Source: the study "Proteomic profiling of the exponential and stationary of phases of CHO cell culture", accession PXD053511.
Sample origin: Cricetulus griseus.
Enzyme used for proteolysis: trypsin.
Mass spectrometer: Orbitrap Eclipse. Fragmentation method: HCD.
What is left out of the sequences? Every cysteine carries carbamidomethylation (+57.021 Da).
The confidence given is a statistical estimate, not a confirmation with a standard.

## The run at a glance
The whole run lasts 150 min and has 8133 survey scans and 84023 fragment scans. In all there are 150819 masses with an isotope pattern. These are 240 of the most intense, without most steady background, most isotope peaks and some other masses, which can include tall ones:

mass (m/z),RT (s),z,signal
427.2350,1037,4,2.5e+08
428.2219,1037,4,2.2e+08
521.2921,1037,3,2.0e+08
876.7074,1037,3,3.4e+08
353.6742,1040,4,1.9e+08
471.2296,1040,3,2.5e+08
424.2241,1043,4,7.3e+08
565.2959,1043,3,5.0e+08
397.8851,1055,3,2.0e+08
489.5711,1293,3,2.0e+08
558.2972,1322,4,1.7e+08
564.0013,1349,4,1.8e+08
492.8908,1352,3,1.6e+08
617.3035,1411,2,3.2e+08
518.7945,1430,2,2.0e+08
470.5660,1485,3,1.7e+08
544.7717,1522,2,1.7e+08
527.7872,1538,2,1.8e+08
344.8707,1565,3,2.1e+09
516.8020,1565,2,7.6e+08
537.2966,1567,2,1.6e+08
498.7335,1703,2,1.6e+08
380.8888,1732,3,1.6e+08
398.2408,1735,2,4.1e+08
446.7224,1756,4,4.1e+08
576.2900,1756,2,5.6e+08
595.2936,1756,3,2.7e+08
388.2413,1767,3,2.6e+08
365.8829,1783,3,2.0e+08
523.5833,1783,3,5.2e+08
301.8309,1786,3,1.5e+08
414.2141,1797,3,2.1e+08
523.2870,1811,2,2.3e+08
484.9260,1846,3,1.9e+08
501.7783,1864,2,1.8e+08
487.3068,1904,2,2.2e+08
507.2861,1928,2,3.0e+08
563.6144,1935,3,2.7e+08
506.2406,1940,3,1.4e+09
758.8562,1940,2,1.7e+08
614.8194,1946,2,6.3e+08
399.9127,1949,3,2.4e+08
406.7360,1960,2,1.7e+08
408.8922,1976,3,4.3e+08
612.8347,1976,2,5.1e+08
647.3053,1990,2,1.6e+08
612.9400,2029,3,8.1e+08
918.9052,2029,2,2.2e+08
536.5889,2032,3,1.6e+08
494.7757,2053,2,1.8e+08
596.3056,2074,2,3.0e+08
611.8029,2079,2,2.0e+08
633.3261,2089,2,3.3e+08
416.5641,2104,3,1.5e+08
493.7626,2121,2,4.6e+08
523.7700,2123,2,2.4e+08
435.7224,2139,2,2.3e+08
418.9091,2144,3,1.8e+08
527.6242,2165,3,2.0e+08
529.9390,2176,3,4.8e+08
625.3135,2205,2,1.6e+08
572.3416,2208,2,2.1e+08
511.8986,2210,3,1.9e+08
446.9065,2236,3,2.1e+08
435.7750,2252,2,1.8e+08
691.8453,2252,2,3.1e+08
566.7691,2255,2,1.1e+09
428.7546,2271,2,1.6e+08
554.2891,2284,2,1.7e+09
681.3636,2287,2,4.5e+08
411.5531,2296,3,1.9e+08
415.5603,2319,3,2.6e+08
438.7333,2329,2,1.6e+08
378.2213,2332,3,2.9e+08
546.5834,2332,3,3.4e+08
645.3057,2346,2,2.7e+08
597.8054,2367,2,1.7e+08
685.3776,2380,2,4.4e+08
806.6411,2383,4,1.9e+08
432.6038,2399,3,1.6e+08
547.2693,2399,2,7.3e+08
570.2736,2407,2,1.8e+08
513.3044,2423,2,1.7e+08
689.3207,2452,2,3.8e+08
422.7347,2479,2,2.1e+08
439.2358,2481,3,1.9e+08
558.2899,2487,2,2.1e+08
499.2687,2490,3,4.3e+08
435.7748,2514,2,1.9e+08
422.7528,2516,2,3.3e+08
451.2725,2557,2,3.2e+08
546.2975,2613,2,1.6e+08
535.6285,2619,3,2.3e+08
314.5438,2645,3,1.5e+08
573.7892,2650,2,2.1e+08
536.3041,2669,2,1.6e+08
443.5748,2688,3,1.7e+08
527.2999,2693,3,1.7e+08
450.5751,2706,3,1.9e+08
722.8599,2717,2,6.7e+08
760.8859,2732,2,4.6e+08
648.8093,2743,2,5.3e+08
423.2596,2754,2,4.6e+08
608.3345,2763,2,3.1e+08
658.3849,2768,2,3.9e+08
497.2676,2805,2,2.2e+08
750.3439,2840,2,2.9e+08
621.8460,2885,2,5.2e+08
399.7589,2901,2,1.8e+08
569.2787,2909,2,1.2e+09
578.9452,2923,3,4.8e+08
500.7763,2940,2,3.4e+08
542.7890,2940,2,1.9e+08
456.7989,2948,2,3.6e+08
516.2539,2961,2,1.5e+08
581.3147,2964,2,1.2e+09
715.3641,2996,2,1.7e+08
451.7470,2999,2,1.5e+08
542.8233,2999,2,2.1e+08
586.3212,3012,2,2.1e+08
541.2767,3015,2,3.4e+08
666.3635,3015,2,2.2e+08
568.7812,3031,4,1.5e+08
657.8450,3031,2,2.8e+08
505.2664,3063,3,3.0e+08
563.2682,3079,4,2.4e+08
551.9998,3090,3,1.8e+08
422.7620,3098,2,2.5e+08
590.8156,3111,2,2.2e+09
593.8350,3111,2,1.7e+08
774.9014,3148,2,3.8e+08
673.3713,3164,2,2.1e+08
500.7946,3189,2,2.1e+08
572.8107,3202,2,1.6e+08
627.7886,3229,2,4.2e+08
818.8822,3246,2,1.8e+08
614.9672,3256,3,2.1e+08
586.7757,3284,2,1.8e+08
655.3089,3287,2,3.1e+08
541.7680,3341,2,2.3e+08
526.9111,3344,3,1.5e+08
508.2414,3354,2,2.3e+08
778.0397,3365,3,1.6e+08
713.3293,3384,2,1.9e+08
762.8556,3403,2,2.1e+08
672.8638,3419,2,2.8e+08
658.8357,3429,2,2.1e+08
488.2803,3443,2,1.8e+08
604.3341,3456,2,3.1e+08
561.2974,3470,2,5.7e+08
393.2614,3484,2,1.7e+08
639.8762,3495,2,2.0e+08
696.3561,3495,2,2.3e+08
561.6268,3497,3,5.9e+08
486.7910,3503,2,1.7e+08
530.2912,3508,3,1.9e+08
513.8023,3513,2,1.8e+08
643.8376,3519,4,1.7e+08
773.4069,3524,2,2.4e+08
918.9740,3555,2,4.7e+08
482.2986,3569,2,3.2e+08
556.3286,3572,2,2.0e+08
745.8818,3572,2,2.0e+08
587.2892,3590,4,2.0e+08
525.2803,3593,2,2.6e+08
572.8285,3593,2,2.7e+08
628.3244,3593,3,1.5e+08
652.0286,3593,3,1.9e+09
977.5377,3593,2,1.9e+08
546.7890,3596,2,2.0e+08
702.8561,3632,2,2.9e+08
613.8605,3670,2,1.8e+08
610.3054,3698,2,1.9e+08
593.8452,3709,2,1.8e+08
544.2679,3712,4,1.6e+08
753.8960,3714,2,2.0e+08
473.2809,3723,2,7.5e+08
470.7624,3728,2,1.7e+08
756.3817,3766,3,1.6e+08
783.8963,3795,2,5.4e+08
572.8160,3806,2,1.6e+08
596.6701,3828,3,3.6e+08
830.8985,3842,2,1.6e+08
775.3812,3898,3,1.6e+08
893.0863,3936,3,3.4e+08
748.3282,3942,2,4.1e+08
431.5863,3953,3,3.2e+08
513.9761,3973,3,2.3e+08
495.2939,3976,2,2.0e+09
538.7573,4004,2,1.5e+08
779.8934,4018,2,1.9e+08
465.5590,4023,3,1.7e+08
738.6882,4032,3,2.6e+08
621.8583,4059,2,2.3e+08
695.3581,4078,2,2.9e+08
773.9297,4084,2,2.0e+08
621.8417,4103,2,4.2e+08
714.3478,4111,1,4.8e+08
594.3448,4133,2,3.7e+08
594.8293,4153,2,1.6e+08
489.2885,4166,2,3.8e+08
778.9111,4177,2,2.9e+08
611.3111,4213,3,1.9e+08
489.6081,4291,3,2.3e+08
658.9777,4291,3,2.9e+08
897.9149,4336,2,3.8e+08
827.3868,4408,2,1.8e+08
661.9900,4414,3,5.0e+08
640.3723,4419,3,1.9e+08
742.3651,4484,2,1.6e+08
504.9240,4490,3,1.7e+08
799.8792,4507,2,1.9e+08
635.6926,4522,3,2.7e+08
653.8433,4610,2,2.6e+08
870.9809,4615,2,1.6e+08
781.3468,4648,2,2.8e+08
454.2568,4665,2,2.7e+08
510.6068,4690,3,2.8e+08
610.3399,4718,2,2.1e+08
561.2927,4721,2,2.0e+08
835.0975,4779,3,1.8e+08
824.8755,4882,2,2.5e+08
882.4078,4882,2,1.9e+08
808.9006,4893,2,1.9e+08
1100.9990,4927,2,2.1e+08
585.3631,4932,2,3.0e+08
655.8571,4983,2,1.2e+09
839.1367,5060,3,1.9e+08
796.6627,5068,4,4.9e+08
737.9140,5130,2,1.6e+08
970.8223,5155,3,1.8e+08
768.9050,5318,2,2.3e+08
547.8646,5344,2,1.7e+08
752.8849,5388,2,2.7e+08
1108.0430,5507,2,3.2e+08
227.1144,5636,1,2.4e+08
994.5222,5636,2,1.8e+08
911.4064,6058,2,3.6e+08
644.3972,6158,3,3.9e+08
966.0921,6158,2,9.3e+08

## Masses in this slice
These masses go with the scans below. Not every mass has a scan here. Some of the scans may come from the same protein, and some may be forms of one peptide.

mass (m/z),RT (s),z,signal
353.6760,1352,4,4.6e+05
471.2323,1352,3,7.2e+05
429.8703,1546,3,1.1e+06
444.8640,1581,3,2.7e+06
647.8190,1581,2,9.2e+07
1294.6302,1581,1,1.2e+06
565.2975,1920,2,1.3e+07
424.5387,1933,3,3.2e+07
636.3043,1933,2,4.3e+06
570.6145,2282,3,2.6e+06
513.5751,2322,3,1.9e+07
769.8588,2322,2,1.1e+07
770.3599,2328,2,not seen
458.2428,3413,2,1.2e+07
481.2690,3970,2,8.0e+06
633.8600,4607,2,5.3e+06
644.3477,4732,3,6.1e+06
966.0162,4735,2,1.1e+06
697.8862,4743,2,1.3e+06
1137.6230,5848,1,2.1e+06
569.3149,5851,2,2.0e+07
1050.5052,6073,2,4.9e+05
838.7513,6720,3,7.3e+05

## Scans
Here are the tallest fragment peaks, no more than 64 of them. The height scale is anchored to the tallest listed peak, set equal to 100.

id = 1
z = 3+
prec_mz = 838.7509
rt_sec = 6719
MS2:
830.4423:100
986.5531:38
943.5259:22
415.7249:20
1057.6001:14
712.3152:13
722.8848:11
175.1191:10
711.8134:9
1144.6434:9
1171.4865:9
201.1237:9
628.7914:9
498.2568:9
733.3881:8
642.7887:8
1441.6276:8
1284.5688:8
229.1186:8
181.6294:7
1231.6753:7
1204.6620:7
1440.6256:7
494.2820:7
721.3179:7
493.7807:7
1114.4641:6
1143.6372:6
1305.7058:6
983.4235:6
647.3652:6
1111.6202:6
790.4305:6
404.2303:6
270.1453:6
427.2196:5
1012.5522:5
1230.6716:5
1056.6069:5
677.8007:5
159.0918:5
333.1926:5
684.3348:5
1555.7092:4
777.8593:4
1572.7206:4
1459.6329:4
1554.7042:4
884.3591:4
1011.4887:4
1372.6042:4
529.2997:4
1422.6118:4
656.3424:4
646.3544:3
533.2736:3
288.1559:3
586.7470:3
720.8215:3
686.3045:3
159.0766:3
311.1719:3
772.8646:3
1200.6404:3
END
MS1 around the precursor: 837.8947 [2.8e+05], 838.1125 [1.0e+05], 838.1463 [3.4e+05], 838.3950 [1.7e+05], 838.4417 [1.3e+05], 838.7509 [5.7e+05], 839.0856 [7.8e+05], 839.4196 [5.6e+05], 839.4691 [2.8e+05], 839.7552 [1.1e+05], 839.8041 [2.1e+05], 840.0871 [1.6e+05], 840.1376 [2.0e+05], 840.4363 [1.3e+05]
Hits: {"ASDGETWHVMGLSSLLPSLEAWK": "very high, 99%"}
Protein: D-3-phosphoglycerate dehydrogenase (Phgdh, G3HP75)
Annotated peaks: 159.0766 [b2]; 159.0918 [imm. W]; 201.1237 [internal LS]; 270.1453 [internal LSS-H2O]; 288.1559 [internal LSS]; 333.1926 [y2]; 404.2303 [y3]; 415.7249 [y7 2+]; 427.2196 [internal PSLE]; 498.2568 [internal PSLEA]; 533.2736 [y4]; 642.7887 [b12 2+]; 646.3544 [y5]; 684.3348 [internal PSLEAW]; 686.3045 [b13 2+]; 720.8215 [b14-H2O 2+]; 733.3881 [y6]; 830.4423 [y7]; 884.3591 [b8]; 943.5259 [y8]; 983.4235 [b9]; 1056.6069 [y9]; 1114.4641 [b10]; 1143.6372 [y10]; 1171.4865 [b11]; 1230.6716 [y11]; 1231.6753 [y11 isotope]; 1284.5688 [b12]; 1440.6256 [b14-H2O]; 1441.6276 [b14-H2O isotope]
Probable co-eluting peptide: VETGVLKPGMVVTFAPVNVTTEVK, 3+, precursor 839.14. Ions: 229.1186 [b2]; 790.4305 [y7]; 986.5531 [y9]; 1012.5522 [b10]; 1111.6202 [b11]; 1204.6620 [y11]; 1305.7058 [y12]

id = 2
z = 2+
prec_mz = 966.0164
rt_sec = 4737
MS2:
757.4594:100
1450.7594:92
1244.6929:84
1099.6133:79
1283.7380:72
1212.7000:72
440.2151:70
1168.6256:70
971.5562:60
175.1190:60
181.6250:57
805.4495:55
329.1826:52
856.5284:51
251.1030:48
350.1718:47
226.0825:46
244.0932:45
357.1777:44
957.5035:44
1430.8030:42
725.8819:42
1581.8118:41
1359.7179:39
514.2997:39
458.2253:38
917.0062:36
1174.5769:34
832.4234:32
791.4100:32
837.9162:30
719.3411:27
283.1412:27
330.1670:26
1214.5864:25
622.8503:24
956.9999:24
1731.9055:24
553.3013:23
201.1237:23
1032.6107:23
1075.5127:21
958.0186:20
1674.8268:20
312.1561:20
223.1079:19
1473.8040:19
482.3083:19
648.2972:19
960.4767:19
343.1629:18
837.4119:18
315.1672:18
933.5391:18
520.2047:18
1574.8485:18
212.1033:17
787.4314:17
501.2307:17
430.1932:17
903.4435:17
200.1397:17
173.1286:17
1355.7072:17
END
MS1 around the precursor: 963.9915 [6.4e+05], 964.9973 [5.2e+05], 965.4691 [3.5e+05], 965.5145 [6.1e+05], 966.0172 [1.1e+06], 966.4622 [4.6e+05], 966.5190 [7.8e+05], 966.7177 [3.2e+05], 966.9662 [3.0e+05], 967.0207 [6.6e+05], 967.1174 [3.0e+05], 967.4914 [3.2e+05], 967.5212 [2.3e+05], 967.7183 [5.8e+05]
Hits: {"AKDDAFALQDVPLSSVVR": "very high, 99%"}
Protein: Large ribosomal subunit protein uL11m (Mrpl11, G3I2H2)
Annotated peaks: 175.1190 [y1]; 200.1397 [b2]; 312.1561 [internal DVP]; 315.1672 [b3]; 343.1629 [internal QDV]; 357.1777 [internal LQD]; 430.1932 [b4]; 440.2151 [internal QDVP]; 501.2307 [b5]; 648.2972 [b6]; 719.3411 [b7]; 757.4594 [y7]; 832.4234 [b8]; 856.5284 [y8]; 957.5035 [prec-NH3 2+]; 960.4767 [b9]; 971.5562 [y9]; 1075.5127 [b10]; 1099.6133 [y10]; 1174.5769 [b11]; 1212.7000 [y11]; 1283.7380 [y12]; 1430.8030 [y13]; 1731.9055 [y16]
Probable co-eluting peptide: SYVMPNAPVDETIPLER, 2+, precursor 965.98. Ions: 251.1030 [b2]; 350.1718 [b3]; 514.2997 [y4]; 1168.6256 [y10]; 1450.7594 [y13]

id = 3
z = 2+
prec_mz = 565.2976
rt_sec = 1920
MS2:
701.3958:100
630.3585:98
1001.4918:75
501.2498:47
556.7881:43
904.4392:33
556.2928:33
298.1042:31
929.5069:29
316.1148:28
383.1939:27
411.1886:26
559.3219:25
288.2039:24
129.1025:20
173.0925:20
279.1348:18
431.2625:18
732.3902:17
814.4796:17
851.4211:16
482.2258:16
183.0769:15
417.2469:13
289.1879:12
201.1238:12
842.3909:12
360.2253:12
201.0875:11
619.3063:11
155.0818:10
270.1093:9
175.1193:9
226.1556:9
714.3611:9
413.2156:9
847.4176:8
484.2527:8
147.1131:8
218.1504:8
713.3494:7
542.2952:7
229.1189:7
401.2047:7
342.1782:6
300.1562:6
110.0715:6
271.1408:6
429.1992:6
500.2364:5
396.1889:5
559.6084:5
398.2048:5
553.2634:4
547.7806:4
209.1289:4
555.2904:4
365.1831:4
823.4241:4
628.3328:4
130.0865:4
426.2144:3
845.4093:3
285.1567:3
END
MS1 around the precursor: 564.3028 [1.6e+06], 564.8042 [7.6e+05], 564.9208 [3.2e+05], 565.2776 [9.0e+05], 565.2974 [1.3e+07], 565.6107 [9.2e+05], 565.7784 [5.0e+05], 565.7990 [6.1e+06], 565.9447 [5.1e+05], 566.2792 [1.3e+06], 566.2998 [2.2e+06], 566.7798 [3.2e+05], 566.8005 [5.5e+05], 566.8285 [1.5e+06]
Hits: {"EADLAAQAAAAK": "very high, 99%"}
Protein: Large ribosomal subunit protein uL11m (Mrpl11, G3I2H2)
Annotated peaks: 129.1025 [y1-H2O]; 130.0865 [y1-NH3]; 147.1131 [y1]; 173.0925 [a2]; 183.0769 [b2-H2O]; 201.0875 [b2]; 201.1238 [y2-NH3]; 218.1504 [y2]; 229.1189 [internal DL]; 271.1408 [internal AAQ]; 285.1567 [internal AAAA]; 289.1879 [y3]; 298.1042 [b3-H2O]; 300.1562 [internal ADL]; 316.1148 [b3]; 342.1782 [internal AAQA]; 360.2253 [y4]; 401.2047 [a4]; 411.1886 [b4-H2O]; 429.1992 [b4]; 431.2625 [y5]; 482.2258 [b5-H2O]; 500.2364 [b5]; 542.2952 [y6-NH3]; 553.2634 [b6-H2O]; 556.2928 [prec-H2O 2+]; 556.7881 [prec-NH3 2+]; 559.3219 [y6]; 630.3585 [y7]; 701.3958 [y8]; 814.4796 [y9]; 929.5069 [y10]

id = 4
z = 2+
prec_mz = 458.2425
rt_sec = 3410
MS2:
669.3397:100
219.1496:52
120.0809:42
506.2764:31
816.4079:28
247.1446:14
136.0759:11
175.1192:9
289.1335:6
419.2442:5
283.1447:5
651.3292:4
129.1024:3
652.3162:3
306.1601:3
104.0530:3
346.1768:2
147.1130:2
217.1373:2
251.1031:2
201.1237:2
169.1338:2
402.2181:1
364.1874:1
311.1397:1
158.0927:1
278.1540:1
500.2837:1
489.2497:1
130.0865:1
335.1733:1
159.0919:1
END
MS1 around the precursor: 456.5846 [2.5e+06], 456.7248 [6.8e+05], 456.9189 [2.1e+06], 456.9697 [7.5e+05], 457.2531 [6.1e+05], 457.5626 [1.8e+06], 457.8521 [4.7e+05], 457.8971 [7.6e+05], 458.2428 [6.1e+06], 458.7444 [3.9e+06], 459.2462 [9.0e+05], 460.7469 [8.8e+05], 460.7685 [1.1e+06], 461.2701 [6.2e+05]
Hits: {"VFYSIMR": "very high, 99%"}
Protein: Epoxide hydrolase (LOC100758590, A0A8C2QP60)
Annotated peaks: 104.0530 [imm. M]; 120.0809 [imm. F]; 136.0759 [imm. Y]; 158.0927 [y1-NH3]; 175.1192 [y1]; 201.1237 [internal SI]; 219.1496 [a2]; 247.1446 [b2]; 251.1031 [internal YS]; 283.1447 [internal FY-CO]; 289.1335 [y2-NH3]; 306.1601 [y2]; 311.1397 [internal FY]; 335.1733 [y5 2+]; 346.1768 [internal YSI-H2O]; 364.1874 [internal YSI]; 402.2181 [y3-NH3]; 419.2442 [y3]; 489.2497 [y4-NH3]; 506.2764 [y4]; 651.3292 [y5-H2O]; 652.3162 [y5-NH3]; 669.3397 [y5]; 816.4079 [y6]

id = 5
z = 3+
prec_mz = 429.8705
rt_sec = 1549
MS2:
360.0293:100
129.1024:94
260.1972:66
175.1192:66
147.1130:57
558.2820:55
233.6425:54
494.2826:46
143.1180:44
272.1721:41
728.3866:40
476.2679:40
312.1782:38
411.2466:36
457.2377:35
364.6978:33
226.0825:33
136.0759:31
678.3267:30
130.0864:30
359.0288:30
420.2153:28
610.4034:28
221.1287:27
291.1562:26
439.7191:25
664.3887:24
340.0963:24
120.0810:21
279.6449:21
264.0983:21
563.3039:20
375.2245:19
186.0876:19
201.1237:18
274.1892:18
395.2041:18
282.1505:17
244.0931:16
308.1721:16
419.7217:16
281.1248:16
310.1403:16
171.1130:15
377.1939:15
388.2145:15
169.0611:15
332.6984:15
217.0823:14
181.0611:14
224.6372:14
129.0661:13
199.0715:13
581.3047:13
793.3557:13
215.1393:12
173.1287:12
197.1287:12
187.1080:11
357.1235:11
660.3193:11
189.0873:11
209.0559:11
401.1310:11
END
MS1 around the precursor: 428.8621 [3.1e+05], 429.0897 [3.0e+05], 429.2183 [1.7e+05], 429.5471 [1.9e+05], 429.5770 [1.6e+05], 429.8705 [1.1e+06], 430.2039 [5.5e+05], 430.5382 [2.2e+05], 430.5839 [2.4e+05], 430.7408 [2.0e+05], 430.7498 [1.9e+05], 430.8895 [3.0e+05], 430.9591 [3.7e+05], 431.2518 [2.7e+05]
Hits: {"ENMGQGIM[Oxidation]VHR": "very high, 99%"}
Protein: Epoxide hydrolase (LOC100758590, A0A8C2QP60)
Annotated peaks: 175.1192 [y1]; 226.0825 [b2-H2O]; 244.0931 [b2]; 279.6449 [y4 2+]; 312.1782 [y2]; 332.6984 [y6-CH4SO 2+]; 357.1235 [b3-H2O]; 364.6978 [y6 2+]; 411.2466 [y3]; 420.2153 [y7-NH3 2+]; 457.2377 [y8 2+]; 494.2826 [y4-CH4SO]; 558.2820 [y4]; 664.3887 [y6-CH4SO]; 728.3866 [y6]

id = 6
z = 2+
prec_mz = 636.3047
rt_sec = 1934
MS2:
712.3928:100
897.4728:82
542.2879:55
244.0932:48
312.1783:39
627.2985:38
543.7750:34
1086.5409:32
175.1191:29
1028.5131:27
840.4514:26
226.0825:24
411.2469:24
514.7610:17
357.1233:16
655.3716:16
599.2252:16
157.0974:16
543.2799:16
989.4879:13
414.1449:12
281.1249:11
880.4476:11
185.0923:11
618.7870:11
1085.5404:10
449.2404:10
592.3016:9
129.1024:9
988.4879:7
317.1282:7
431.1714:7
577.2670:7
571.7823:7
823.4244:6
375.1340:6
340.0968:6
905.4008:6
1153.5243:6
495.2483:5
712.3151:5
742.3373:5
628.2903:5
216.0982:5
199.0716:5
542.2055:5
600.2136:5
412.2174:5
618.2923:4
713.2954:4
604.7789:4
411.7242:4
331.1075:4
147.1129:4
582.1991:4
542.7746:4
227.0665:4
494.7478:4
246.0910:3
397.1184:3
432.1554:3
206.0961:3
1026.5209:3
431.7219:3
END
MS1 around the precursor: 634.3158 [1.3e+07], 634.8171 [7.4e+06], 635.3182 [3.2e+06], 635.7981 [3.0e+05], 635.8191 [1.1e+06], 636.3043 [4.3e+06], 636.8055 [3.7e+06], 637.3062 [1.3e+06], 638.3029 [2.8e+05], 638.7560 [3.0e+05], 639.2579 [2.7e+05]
Against scan 5, the neutral mass is about 15.99 Da lighter. The peaks in common include scan 5's b2, y1, y2 and y3. Shifted by that mass, divided by the ion's charge: that scan's y4 to 542.2879, y6 to 712.3928, y8 2+ to 449.2404.
Hits: {"ENMGQGIMVHR": "very high, 99%"}
Protein: Epoxide hydrolase (LOC100758590, A0A8C2QP60)
Annotated peaks: 175.1191 [y1]; 216.0982 [a2]; 226.0825 [b2-H2O]; 227.0665 [b2-NH3]; 244.0932 [b2]; 246.0910 [internal NM]; 312.1783 [y2]; 317.1282 [internal MGQ]; 357.1233 [b3-H2O]; 375.1340 [b3]; 411.2469 [y3]; 412.2174 [y7-NH3 2+]; 414.1449 [b4-H2O]; 431.1714 [internal NMGQ]; 432.1554 [b4]; 449.2404 [y8 2+]; 514.7610 [y9 2+]; 542.2055 [b5-H2O]; 542.2879 [y4]; 571.7823 [y10 2+]; 599.2252 [b6-H2O]; 600.2136 [b6-NH3]; 627.2985 [prec-H2O 2+]; 655.3716 [y5]; 712.3151 [b7-H2O]; 712.3928 [y6]; 713.2954 [b7-NH3]; 823.4244 [y7-NH3]; 840.4514 [y7]; 880.4476 [y8-NH3]; 897.4728 [y8]; 1028.5131 [y9]

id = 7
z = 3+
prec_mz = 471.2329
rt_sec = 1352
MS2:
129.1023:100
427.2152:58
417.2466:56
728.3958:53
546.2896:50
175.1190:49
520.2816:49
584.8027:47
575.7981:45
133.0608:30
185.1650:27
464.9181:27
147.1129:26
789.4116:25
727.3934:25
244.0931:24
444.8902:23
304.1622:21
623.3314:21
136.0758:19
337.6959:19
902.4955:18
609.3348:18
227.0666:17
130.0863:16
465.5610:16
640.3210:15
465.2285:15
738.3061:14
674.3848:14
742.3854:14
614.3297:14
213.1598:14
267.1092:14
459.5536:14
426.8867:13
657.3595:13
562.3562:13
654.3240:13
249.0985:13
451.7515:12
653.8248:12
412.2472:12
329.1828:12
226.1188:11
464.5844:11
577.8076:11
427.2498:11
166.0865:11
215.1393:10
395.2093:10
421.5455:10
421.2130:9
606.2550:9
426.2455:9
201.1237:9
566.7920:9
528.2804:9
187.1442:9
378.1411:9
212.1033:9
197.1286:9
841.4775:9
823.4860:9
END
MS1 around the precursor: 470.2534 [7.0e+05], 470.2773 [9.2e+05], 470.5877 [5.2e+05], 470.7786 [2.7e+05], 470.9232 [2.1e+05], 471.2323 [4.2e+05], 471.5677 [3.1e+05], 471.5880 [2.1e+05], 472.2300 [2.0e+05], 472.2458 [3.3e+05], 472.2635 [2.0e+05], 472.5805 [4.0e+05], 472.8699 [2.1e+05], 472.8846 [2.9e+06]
Hits: {"DQEHLDKEIER": "very high, 99%"}
Protein: p53 and DNA damage-regulated protein 1 (Pdrg1, G3HEA1)
Annotated peaks: 175.1190 [y1]; 227.0666 [b2-NH3]; 244.0931 [b2]; 249.0985 [internal EH-H2O]; 267.1092 [internal EH]; 304.1622 [y2]; 329.1828 [y5-NH3 2+]; 337.6959 [y5 2+]; 395.2093 [y6 2+]; 417.2466 [y3]; 451.7515 [y7 2+]; 465.2285 [prec-H2O 3+]; 465.5610 [prec-NH3 3+]; 520.2816 [y8 2+]; 528.2804 [y4-H2O]; 546.2896 [y4]; 575.7981 [y9-H2O 2+]; 584.8027 [y9 2+]; 606.2550 [b5-NH3]; 640.3210 [y10-NH3 2+]; 657.3595 [y5-NH3]; 674.3848 [y5]; 738.3061 [b6]; 789.4116 [y6]; 902.4955 [y7]

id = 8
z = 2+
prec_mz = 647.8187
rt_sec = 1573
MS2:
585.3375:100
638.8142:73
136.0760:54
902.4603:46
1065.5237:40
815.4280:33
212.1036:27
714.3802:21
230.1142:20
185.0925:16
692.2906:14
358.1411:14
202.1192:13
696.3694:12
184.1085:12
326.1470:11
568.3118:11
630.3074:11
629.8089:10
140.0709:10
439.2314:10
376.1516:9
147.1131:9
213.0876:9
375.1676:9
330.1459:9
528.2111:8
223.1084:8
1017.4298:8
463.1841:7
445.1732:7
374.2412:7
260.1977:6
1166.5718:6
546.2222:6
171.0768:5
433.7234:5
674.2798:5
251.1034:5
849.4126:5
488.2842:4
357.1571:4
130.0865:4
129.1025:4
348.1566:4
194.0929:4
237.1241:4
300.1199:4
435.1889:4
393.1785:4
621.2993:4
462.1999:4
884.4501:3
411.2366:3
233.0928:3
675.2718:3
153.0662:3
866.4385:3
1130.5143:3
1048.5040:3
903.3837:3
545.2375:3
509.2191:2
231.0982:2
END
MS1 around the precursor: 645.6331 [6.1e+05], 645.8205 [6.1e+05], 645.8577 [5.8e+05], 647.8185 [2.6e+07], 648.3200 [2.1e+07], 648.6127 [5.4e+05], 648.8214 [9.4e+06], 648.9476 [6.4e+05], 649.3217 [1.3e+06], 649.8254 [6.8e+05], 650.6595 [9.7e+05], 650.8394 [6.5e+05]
Hits: {"QTYSTEPNNLK": "very high, 99%"}
Protein: Large ribosomal subunit protein eL28 (Rpl28, A0A061HU34)
Annotated peaks: 129.1025 [y1-H2O]; 130.0865 [y1-NH3]; 136.0760 [imm. Y]; 147.1131 [y1]; 202.1192 [a2]; 212.1036 [b2-H2O]; 213.0876 [b2-NH3]; 223.1084 [internal YS-CO]; 230.1142 [b2]; 231.0982 [internal TE]; 233.0928 [internal YS-H2O]; 251.1034 [internal YS]; 260.1977 [y2]; 326.1470 [internal PNN]; 374.2412 [y3]; 375.1676 [b3-H2O]; 376.1516 [b3-NH3]; 393.1785 [b3]; 439.2314 [internal PNNL]; 462.1999 [b4-H2O]; 463.1841 [b4-NH3]; 488.2842 [y4]; 568.3118 [y5-NH3]; 585.3375 [y5]; 638.8142 [prec-H2O 2+]; 692.2906 [b6-H2O]; 696.3694 [y6-H2O]; 714.3802 [y6]; 815.4280 [y7]; 884.4501 [y8-H2O]; 902.4603 [y8]; 903.3837 [b8-H2O]; 1017.4298 [b9-H2O]; 1048.5040 [y9-NH3]; 1065.5237 [y9]; 1130.5143 [b10-H2O]; 1166.5718 [y10]

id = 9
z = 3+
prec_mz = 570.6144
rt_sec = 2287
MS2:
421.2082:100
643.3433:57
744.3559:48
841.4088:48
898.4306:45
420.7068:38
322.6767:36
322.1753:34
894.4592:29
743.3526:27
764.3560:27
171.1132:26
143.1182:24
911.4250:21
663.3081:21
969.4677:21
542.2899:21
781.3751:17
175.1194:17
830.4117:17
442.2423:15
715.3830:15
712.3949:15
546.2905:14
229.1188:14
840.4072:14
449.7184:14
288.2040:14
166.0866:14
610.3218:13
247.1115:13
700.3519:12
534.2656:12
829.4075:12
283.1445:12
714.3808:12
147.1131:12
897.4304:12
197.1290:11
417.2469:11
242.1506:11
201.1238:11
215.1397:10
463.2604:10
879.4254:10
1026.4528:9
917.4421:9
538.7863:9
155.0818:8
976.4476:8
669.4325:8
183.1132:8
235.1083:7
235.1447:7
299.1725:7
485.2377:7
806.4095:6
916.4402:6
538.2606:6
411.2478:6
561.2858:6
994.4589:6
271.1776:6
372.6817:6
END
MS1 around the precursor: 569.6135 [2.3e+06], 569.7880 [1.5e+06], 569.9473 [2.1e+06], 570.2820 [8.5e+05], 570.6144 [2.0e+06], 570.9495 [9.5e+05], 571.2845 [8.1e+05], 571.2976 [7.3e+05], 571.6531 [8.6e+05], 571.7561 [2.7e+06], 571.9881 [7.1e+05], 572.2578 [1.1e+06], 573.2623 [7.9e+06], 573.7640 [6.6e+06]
Relative to scan 6, this peptide measures about 438.23 Da heavier. The peaks in common include scan 6's y1, y3, y4 and y6.
Hits: {"FYKENMGQGIMVHR": "high, 90%"}
Protein: Epoxide hydrolase (LOC100758590, A0A8C2QP60)
Annotated peaks: 175.1194 [y1]; 283.1445 [a2]; 411.2478 [y3]; 542.2899 [y4]; 700.3519 [y12 2+]; 712.3949 [y6]
Probable co-eluting peptide: ELKEQYSDAPEEIR, 3+, precursor 569.61. Ions: 288.2040 [y2]; 417.2469 [y3]; 546.2905 [y4]; 643.3433 [y5]; 714.3808 [y6]; 829.4075 [y7]; 916.4402 [y8]

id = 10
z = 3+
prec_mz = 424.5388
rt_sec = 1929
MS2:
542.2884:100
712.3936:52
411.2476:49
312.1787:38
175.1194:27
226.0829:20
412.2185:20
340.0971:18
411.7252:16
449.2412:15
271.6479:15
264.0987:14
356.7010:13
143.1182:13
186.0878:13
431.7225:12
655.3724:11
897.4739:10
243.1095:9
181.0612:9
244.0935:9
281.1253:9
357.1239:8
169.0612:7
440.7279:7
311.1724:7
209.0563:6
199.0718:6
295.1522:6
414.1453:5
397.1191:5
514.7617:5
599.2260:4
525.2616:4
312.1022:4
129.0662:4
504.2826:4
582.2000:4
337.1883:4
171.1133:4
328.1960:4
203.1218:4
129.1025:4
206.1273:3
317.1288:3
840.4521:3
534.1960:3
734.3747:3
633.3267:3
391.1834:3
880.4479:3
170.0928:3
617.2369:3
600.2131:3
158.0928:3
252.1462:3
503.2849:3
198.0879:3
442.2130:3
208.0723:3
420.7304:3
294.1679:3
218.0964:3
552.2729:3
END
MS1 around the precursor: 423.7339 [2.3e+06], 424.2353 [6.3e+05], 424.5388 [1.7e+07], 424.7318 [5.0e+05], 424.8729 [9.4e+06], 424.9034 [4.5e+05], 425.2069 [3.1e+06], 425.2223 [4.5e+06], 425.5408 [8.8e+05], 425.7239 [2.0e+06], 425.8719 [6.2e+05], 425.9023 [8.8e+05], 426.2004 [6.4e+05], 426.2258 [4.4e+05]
The same neutral mass as scan 6, in a different charge state and at about the same time. Recurring here: scan 6's y3, y4, y5, y6, y7, y8, y8 2+ and y9 2+.
Hits: {"ENMGQGIMVHR": "very high, 99%"}
Protein: Epoxide hydrolase (LOC100758590, A0A8C2QP60)
Annotated peaks: 143.1182 [internal GI-CO]; 158.0928 [y1-NH3]; 171.1133 [internal GI]; 175.1194 [y1]; 186.0878 [internal GQ]; 206.1273 [y3 2+]; 226.0829 [b2-H2O]; 243.1095 [internal GQG]; 244.0935 [b2]; 271.6479 [y4 2+]; 294.1679 [y2-H2O]; 295.1522 [y2-NH3]; 312.1787 [y2]; 317.1288 [internal MGQ]; 356.7010 [y6 2+]; 357.1239 [b3-H2O]; 411.2476 [y3]; 412.2185 [y7-NH3 2+]; 414.1453 [b4-H2O]; 420.7304 [y7 2+]; 440.7279 [y8-NH3 2+]; 449.2412 [y8 2+]; 514.7617 [y9 2+]; 525.2616 [y4-NH3]; 542.2884 [y4]; 599.2260 [b6-H2O]; 600.2131 [b6-NH3]; 617.2369 [b6]; 655.3724 [y5]; 712.3936 [y6]; 840.4521 [y7]; 880.4479 [y8-NH3]; 897.4739 [y8]

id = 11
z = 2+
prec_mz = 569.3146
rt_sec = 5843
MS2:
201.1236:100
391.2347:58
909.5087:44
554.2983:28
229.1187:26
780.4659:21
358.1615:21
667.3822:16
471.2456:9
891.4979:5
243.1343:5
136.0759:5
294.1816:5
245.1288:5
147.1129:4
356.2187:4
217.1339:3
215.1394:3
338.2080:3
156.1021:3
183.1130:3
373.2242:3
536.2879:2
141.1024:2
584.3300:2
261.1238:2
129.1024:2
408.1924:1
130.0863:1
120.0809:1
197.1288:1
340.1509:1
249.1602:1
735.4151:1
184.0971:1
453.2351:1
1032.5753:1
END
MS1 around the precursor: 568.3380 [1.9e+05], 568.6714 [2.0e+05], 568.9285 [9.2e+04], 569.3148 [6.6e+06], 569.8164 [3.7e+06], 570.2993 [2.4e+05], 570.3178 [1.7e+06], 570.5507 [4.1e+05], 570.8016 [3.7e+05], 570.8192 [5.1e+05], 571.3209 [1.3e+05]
Hits: {"DIELLYPFK": "very high, 99%"}
Protein: Epoxide hydrolase (LOC100758590, A0A8C2QP60)
Annotated peaks: 120.0809 [imm. F]; 129.1024 [y1-H2O]; 130.0863 [y1-NH3]; 136.0759 [imm. Y]; 147.1129 [y1]; 201.1236 [a2]; 215.1394 [internal IE-CO]; 217.1339 [internal PF-CO]; 229.1187 [b2]; 243.1343 [internal IE]; 245.1288 [internal PF]; 261.1238 [internal YP]; 294.1816 [y2]; 338.2080 [internal IEL-H2O]; 340.1509 [b3-H2O]; 356.2187 [internal IEL]; 358.1615 [b3]; 373.2242 [y3-H2O]; 391.2347 [y3]; 408.1924 [internal YPF]; 453.2351 [b4-H2O]; 471.2456 [b4]; 536.2879 [y4-H2O]; 554.2983 [y4]; 584.3300 [b5]; 667.3822 [y5]; 780.4659 [y6]; 891.4979 [y7-H2O]; 909.5087 [y7]

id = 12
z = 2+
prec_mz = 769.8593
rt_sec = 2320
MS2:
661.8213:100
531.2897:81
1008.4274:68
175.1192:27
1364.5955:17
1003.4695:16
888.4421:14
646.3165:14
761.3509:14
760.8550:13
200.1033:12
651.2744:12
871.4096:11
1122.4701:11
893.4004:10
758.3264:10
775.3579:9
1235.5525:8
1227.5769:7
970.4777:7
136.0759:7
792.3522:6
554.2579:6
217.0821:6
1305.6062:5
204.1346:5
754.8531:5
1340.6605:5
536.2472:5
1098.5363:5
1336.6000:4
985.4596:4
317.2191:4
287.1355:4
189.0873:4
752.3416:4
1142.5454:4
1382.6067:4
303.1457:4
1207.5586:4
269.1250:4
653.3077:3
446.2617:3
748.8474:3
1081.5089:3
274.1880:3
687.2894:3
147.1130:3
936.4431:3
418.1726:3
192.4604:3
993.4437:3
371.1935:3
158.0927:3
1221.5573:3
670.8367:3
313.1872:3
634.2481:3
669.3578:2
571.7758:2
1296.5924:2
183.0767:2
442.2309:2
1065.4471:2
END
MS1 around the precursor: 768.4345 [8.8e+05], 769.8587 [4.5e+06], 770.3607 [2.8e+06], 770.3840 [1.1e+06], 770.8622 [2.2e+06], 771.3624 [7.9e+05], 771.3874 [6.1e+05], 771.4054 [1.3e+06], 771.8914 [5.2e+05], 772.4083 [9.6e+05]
Hits: {"SEYRDLEDGGLER": "very high, 99%"}
Protein: Epoxide hydrolase (LOC100758590, A0A8C2QP60)
Annotated peaks: 136.0759 [imm. Y]; 158.0927 [y1-NH3]; 175.1192 [y1]; 189.0873 [a2]; 217.0821 [b2]; 287.1355 [y2-NH3]; 531.2897 [y5]; 536.2472 [b4]; 571.7758 [y10-NH3 2+]; 634.2481 [b5-NH3]; 646.3165 [y6]; 651.2744 [b5]; 653.3077 [y11-NH3 2+]; 661.8213 [y11 2+]; 758.3264 [y7-NH3]; 760.8550 [prec-H2O 2+]; 761.3509 [prec-NH3 2+]; 775.3579 [y7]; 871.4096 [y8-NH3]; 888.4421 [y8]; 893.4004 [b7]; 985.4596 [y9-H2O]; 1003.4695 [y9]; 1008.4274 [b8]; 1065.4471 [b9]; 1122.4701 [b10]; 1142.5454 [y10-NH3]; 1207.5586 [a11]; 1235.5525 [b11]; 1305.6062 [y11-NH3]; 1336.6000 [a12]; 1364.5955 [b12]

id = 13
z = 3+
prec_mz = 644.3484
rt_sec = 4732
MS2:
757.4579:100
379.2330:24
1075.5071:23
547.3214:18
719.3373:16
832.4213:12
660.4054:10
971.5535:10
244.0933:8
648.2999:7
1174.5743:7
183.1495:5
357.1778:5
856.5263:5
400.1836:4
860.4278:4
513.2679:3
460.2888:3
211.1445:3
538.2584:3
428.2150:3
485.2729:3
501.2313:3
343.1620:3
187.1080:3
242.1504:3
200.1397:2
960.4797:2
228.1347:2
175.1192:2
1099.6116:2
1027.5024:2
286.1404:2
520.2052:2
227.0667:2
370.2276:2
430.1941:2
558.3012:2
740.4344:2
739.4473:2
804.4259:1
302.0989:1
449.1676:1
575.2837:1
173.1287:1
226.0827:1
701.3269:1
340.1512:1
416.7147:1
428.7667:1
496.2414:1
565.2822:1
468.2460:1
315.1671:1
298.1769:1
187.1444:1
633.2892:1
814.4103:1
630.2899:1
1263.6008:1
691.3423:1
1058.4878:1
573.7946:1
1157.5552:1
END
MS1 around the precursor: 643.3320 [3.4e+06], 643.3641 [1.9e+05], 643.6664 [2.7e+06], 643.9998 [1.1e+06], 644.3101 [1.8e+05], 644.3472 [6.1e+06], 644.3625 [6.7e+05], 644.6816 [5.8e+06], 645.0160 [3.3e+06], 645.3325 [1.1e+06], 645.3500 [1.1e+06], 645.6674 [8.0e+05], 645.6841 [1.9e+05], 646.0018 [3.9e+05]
The same neutral mass as scan 2, at another charge and at about the same time. The peaks in common include that scan's b9, b10, b11, y1, y7, y8, y9 and y10.
Hits: {"AKDDAFALQDVPLSSVVR": "very high, 99%"}
Protein: Large ribosomal subunit protein uL11m (Mrpl11, G3I2H2)
Annotated peaks: 175.1192 [y1]; 183.1495 [internal PL-CO]; 187.1080 [internal SV]; 200.1397 [b2]; 211.1445 [internal PL]; 242.1504 [internal LQ]; 244.0933 [internal QD]; 298.1769 [internal PLS]; 302.0989 [internal DDA]; 315.1671 [b3]; 343.1620 [internal QDV]; 357.1778 [internal LQD]; 370.2276 [y7-H2O 2+]; 379.2330 [y7 2+]; 416.7147 [b8 2+]; 428.2150 [internal ALQD]; 428.7667 [y8 2+]; 430.1941 [b4]; 449.1676 [internal DDAF]; 460.2888 [y4]; 501.2313 [b5]; 538.2584 [b10 2+]; 547.3214 [y5]; 630.2899 [b6-H2O]; 648.2999 [b6]; 660.4054 [y6]; 691.3423 [a7]; 701.3269 [b7-H2O]; 719.3373 [b7]; 739.4473 [y7-H2O]; 740.4344 [y7-NH3]; 757.4579 [y7]; 804.4259 [a8]; 814.4103 [b8-H2O]; 832.4213 [b8]; 856.5263 [y8]; 960.4797 [b9]; 971.5535 [y9]; 1058.4878 [b10-NH3]; 1075.5071 [b10]; 1099.6116 [y10]; 1157.5552 [b11-NH3]; 1174.5743 [b11]

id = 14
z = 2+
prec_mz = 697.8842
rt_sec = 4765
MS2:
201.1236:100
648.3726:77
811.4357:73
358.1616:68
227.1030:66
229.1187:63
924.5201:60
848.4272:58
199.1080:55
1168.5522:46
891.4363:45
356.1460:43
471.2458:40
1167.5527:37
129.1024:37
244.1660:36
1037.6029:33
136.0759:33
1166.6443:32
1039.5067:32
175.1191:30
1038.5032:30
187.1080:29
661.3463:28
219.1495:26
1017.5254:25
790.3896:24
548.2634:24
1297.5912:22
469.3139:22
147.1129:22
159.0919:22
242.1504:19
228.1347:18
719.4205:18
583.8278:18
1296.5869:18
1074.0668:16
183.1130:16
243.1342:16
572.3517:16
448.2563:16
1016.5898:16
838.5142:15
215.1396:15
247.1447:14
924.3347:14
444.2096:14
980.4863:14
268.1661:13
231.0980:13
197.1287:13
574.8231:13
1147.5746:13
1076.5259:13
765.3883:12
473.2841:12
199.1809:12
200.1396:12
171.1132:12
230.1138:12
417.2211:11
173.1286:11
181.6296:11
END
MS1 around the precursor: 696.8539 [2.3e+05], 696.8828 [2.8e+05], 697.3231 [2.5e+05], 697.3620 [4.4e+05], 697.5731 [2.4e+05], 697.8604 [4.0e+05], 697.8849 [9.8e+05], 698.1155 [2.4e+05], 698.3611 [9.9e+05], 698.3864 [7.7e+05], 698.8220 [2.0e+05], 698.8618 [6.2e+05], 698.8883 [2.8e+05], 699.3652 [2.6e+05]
Compared with scan 11, this peptide measures about 257.14 Da heavier. Recurring here: scan 11's b2, b3, b4 and y1. Shifted by that mass: scan 11's y3 to 648.3726 (y5 here), y4 to 811.4357 (y6 here), y5 to 924.5201 (y7 here), y6 to 1037.6029 (y8 here), y7 to 1166.6443 (y9 here).
Hits: {"DIELLYPFKEK": "very high, 99%"}
Protein: Epoxide hydrolase (LOC100758590, A0A8C2QP60)
Annotated peaks: 129.1024 [y1-H2O]; 136.0759 [imm. Y]; 147.1129 [y1]; 201.1236 [a2]; 229.1187 [b2]; 358.1616 [b3]; 471.2458 [b4]; 574.8231 [y9-H2O 2+]; 583.8278 [y9 2+]; 648.3726 [y5]; 811.4357 [y6]; 924.5201 [y7]; 1037.6029 [y8]; 1166.6443 [y9]
Probable co-eluting peptide: IKAEYEGDGIPTVFVAVAGR, 3+, precursor 698.04. Ions: 175.1191 [y1]; 473.2841 [y5]; 572.3517 [y6]; 719.4205 [y7]; 1016.5898 [y10]; 1076.5259 [b10]

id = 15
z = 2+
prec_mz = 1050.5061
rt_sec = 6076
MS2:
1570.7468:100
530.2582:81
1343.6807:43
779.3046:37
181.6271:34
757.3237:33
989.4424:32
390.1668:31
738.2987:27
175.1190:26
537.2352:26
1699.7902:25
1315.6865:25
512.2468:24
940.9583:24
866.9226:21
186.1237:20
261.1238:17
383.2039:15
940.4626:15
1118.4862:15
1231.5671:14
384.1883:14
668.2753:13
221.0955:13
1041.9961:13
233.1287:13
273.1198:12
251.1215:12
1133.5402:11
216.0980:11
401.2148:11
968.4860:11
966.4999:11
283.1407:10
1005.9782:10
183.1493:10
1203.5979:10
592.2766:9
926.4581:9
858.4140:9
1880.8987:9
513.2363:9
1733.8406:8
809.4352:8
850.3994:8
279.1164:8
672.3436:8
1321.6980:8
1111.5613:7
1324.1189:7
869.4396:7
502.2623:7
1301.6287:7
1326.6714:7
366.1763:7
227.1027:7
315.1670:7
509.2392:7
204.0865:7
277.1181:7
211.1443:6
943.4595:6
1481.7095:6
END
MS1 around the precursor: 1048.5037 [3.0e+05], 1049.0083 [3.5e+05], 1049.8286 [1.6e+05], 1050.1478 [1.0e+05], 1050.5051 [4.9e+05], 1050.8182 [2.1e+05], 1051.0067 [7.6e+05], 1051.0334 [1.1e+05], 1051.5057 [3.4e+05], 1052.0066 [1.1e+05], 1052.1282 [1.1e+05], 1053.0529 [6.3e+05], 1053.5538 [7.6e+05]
Hits: {"SANKEESEKERPEEQGPR": "high, 90%"}
Protein: Ryanodine receptor 2 (I79_012424, G3HNS9)
Annotated peaks: 175.1190 [y1]; 273.1198 [b3]; 283.1407 [internal QGP]; 383.2039 [b4-H2O]; 384.1883 [b4-NH3]; 401.2148 [b4]; 502.2623 [a5]; 512.2468 [b5-H2O]; 513.2363 [b5-NH3]; 530.2582 [b5]; 850.3994 [y14 2+]; 968.4860 [y8]; 1041.9961 [prec-NH3 2+]; 1570.7468 [y13]; 1699.7902 [y14]

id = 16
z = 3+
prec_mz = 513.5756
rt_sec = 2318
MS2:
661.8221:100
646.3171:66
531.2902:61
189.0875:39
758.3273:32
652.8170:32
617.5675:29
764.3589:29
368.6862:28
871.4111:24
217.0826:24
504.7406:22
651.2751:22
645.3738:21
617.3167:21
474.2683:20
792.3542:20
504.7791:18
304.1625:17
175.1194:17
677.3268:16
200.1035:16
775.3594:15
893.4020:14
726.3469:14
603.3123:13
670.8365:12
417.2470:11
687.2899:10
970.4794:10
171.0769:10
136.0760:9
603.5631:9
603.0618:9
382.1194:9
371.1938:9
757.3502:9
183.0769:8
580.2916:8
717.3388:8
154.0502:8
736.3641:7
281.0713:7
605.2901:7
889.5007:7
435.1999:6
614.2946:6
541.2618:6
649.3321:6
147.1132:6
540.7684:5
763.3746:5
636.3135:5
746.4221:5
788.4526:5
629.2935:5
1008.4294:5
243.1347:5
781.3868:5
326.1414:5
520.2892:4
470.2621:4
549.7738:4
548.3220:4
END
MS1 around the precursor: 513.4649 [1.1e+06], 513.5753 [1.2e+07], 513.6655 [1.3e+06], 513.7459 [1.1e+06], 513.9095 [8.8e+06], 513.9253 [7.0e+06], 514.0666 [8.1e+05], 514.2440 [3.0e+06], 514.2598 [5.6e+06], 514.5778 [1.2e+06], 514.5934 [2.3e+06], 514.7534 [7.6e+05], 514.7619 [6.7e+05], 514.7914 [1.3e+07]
Same neutral mass as scan 12, in a different charge state and at about the same time. Shared peaks include that scan's b5, b7, b8, y1, y5, y6, y7 and y11 2+.
Hits: {"SEYRDLEDGGLER": "very high, 99%"}
Protein: Epoxide hydrolase (LOC100758590, A0A8C2QP60)
Annotated peaks: 136.0760 [imm. Y]; 175.1194 [y1]; 189.0875 [a2]; 217.0826 [b2]; 243.1347 [internal LE]; 304.1625 [y2]; 326.1414 [b5 2+]; 417.2470 [y3]; 435.1999 [internal YRD]; 474.2683 [y4]; 531.2902 [y5]; 580.2916 [y10 2+]; 629.2935 [y6-NH3]; 646.3171 [y6]; 651.2751 [b5]; 652.8170 [y11-H2O 2+]; 661.8221 [y11 2+]; 717.3388 [y12-H2O 2+]; 726.3469 [y12 2+]; 736.3641 [a6]; 757.3502 [y7-H2O]; 758.3273 [y7-NH3]; 764.3589 [b6]; 775.3594 [y7]; 871.4111 [y8-NH3]; 893.4020 [b7]; 1008.4294 [b8]

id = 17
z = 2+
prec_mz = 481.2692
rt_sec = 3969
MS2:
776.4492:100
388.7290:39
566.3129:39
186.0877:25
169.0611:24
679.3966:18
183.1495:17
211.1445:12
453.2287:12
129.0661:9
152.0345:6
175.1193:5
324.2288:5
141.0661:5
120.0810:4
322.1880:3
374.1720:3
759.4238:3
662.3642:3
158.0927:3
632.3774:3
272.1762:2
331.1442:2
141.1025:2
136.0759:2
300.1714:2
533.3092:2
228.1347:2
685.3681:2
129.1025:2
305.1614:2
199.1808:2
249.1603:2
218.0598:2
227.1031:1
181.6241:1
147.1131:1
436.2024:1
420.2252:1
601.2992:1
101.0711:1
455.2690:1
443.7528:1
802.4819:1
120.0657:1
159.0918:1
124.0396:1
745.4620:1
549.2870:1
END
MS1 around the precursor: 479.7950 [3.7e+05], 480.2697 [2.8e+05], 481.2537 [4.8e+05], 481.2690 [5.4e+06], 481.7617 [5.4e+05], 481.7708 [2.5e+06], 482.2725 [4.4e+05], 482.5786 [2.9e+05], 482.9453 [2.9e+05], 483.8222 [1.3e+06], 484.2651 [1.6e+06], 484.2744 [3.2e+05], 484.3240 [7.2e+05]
Hits: {"GQPLLMFR": "very high, 99%"}
Protein: D-3-phosphoglycerate dehydrogenase (Phgdh, G3HP75)
Annotated peaks: 101.0711 [imm. Q]; 120.0810 [imm. F]; 158.0927 [a2]; 169.0611 [b2-NH3]; 175.1193 [y1]; 183.1495 [internal PL-CO]; 186.0877 [b2]; 211.1445 [internal PL]; 305.1614 [y2-NH3]; 322.1880 [y2]; 324.2288 [internal PLL]; 388.7290 [y6 2+]; 436.2024 [y3-NH3]; 453.2287 [y3]; 455.2690 [internal PLLM]; 549.2870 [y4-NH3]; 566.3129 [y4]; 662.3642 [y5-NH3]; 679.3966 [y5]; 759.4238 [y6-NH3]; 776.4492 [y6]

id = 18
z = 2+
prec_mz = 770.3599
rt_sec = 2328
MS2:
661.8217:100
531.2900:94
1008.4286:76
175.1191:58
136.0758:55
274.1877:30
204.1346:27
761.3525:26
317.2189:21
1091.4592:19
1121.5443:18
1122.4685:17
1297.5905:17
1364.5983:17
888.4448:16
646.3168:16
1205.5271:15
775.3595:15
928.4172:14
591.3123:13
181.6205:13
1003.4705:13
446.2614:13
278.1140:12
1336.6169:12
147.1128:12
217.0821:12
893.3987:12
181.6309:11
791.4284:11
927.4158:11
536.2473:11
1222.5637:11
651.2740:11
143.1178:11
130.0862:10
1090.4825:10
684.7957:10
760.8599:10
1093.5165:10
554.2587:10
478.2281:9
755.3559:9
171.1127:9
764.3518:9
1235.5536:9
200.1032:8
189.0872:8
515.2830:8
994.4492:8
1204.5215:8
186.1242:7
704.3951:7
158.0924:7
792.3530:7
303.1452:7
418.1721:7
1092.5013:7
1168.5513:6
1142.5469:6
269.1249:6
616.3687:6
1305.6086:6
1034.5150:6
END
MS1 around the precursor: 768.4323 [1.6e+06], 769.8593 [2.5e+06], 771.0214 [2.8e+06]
Hits: {"SEYRDLEDGGLER selected as M+1": "very high, 99%"}
Protein: Epoxide hydrolase (LOC100758590, A0A8C2QP60)
Annotated peaks: 136.0758 [imm. Y]; 143.1178 [internal GL-CO]; 158.0924 [y1-NH3]; 171.1127 [internal GL]; 175.1191 [y1]; 189.0872 [a2]; 217.0821 [b2]; 531.2900 [y5]; 536.2473 [b4]; 646.3168 [y6]; 651.2740 [b5]; 661.8217 [y11 2+]; 760.8599 [prec-H2O 2+]; 761.3525 [prec-NH3 2+]; 764.3518 [b6]; 775.3595 [y7]; 888.4448 [y8]; 893.3987 [b7]; 1003.4705 [y9]; 1008.4286 [b8]; 1122.4685 [b10]; 1142.5469 [y10-NH3]; 1235.5536 [b11]; 1305.6086 [y11-NH3]; 1364.5983 [b12]

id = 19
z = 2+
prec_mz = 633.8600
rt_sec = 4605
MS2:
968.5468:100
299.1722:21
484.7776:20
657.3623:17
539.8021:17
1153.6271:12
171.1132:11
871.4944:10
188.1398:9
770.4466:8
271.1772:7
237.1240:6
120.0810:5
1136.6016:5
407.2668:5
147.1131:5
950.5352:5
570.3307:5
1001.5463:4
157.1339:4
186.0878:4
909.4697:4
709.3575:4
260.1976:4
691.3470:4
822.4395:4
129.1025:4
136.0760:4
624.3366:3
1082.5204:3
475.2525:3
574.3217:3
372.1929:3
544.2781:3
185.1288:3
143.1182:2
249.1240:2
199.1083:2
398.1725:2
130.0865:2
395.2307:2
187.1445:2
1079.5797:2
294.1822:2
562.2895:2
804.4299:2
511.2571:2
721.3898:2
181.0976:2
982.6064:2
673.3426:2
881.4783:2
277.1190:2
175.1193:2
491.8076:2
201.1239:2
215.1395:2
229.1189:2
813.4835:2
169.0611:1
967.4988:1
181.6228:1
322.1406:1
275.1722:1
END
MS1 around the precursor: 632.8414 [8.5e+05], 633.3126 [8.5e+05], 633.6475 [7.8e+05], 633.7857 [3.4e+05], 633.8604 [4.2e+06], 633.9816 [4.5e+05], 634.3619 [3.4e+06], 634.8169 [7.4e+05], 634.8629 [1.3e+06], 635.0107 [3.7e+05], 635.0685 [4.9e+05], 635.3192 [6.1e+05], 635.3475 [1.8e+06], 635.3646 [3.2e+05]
Hits: {"IGQPTISYFLK": "very high, 99%"}
Protein: Large ribosomal subunit protein uL11m (Mrpl11, G3I2H2)
Annotated peaks: 120.0810 [imm. F]; 129.1025 [y1-H2O]; 130.0865 [y1-NH3]; 136.0760 [imm. Y]; 143.1182 [a2]; 147.1131 [y1]; 171.1132 [b2]; 181.0976 [internal PT-H2O]; 186.0878 [internal GQ]; 187.1445 [internal TI-CO]; 199.1083 [internal PT]; 201.1239 [internal IS]; 215.1395 [internal TI]; 260.1976 [y2]; 271.1772 [a3]; 299.1722 [b3]; 398.1725 [internal SYF]; 407.2668 [y3]; 484.7776 [y8 2+]; 511.2571 [internal ISYF]; 539.8021 [y9-H2O 2+]; 562.2895 [internal PTISY]; 570.3307 [y4]; 657.3623 [y5]; 709.3575 [internal PTISYF]; 770.4466 [y6]; 871.4944 [y7]; 950.5352 [y8-H2O]; 968.5468 [y8]; 1079.5797 [y9-NH3]; 1136.6016 [y10-NH3]; 1153.6271 [y10]
Probable co-eluting peptide: EFLAEGQDVSTFVAEQK, 3+, precursor 633.31. Ions: 275.1722 [y2]; 277.1190 [b2]; 475.2525 [y4]; 574.3217 [y5]; 721.3898 [y6]; 822.4395 [y7]; 909.4697 [y8]

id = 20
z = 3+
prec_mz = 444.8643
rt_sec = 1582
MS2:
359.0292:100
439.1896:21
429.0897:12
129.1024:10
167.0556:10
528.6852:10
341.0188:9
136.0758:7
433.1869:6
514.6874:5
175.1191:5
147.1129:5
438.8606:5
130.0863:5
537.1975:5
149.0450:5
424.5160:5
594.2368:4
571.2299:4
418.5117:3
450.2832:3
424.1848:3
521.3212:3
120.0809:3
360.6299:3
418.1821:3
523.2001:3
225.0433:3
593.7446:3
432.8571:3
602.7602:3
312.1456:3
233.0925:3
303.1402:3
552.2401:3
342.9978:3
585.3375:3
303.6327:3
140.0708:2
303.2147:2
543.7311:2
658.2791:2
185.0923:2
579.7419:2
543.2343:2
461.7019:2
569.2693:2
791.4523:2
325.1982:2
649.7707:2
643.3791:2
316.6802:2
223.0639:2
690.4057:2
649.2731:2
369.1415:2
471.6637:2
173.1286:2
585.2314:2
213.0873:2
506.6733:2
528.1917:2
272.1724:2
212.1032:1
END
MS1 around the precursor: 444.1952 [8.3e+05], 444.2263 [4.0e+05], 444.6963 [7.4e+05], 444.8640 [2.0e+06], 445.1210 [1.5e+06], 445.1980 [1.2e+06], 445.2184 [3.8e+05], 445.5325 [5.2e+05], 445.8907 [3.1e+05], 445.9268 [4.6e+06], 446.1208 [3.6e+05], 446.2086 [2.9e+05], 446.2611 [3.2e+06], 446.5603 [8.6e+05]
Hits: {"QTYSTEPNNLK and a calcium ion in place of two protons (+37.947 Da), position not fixed by the fragments": "low, 40%"}
Protein: Large ribosomal subunit protein eL28 (Rpl28, A0A061HU34), if the peptide is right
Annotated peaks: 129.1024 [y1-H2O]; 130.0863 [y1-NH3]; 136.0758 [imm. Y]; 147.1129 [y1]; 212.1032 [b2-H2O]; 213.0873 [b2-NH3]; 418.1821 [y7-H2O 2+]; 438.8606 [prec-H2O 3+]; 439.1896 [prec-NH3 3+]; 461.7019 [y8-H2O 2+]; 543.2343 [y9-H2O 2+]; 543.7311 [y9-NH3 2+]; 552.2401 [y9 2+]; 585.3375 [y5]; 593.7446 [y10-H2O 2+]; 594.2368 [y10-NH3 2+]; 602.7602 [y10 2+]

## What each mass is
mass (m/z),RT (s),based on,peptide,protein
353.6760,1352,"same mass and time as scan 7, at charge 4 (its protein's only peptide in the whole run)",DQEHLDKEIER,Pdrg1 (rests on one peptide)
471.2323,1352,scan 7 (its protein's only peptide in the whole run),DQEHLDKEIER,Pdrg1 (rests on one peptide)
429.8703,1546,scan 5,ENMGQGIM[Oxidation]VHR,Epoxide hydrolase (A0A8C2QP60)
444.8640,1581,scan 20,"QTYSTEPNNLK and a calcium ion in place of two protons (+37.947 Da), position not fixed by the fragments (only a guess)","Rpl28, if the peptide is right"
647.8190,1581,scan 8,QTYSTEPNNLK,Rpl28
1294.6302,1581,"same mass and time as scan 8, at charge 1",QTYSTEPNNLK,Rpl28
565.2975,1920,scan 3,EADLAAQAAAAK,Mrpl11
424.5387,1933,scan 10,ENMGQGIMVHR,Epoxide hydrolase (A0A8C2QP60)
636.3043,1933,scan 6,ENMGQGIMVHR,Epoxide hydrolase (A0A8C2QP60)
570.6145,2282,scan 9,FYKENMGQGIMVHR,Epoxide hydrolase (A0A8C2QP60)
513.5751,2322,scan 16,SEYRDLEDGGLER,Epoxide hydrolase (A0A8C2QP60)
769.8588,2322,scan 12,SEYRDLEDGGLER,Epoxide hydrolase (A0A8C2QP60)
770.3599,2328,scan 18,SEYRDLEDGGLER selected as M+1,Epoxide hydrolase (A0A8C2QP60)
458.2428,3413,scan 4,VFYSIMR,Epoxide hydrolase (A0A8C2QP60)
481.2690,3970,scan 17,GQPLLMFR,Phgdh
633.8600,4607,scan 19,IGQPTISYFLK,Mrpl11
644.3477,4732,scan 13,AKDDAFALQDVPLSSVVR,Mrpl11
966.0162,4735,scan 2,AKDDAFALQDVPLSSVVR,Mrpl11
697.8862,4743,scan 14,DIELLYPFKEK,Epoxide hydrolase (A0A8C2QP60)
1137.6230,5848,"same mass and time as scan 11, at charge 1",DIELLYPFK,Epoxide hydrolase (A0A8C2QP60)
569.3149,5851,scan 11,DIELLYPFK,Epoxide hydrolase (A0A8C2QP60)
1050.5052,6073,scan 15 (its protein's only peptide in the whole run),SANKEESEKERPEEQGPR,Ryanodine receptor 2 (G3HNS9) (rests on one peptide)
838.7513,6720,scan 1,ASDGETWHVMGLSSLLPSLEAWK,Phgdh

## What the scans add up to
- Scans 1 and 17: 2 peptides of D-3-phosphoglycerate dehydrogenase (Phgdh, G3HP75). These scans cover residues 462-469 and 500-522 of its 533 residues.
- Scans 2, 3, 13 and 19: 3 peptides of Large ribosomal subunit protein uL11m (Mrpl11, G3I2H2). These scans cover residues 82-92, 125-142 and 180-191 of its 192 residues.
- Scans 4, 5, 6, 9, 10, 11, 12, 14, 16 and 18: 6 peptides of Epoxide hydrolase (LOC100758590, A0A8C2QP60). These scans cover residues 278-295, 335-347 and 373-386 of its 455 residues.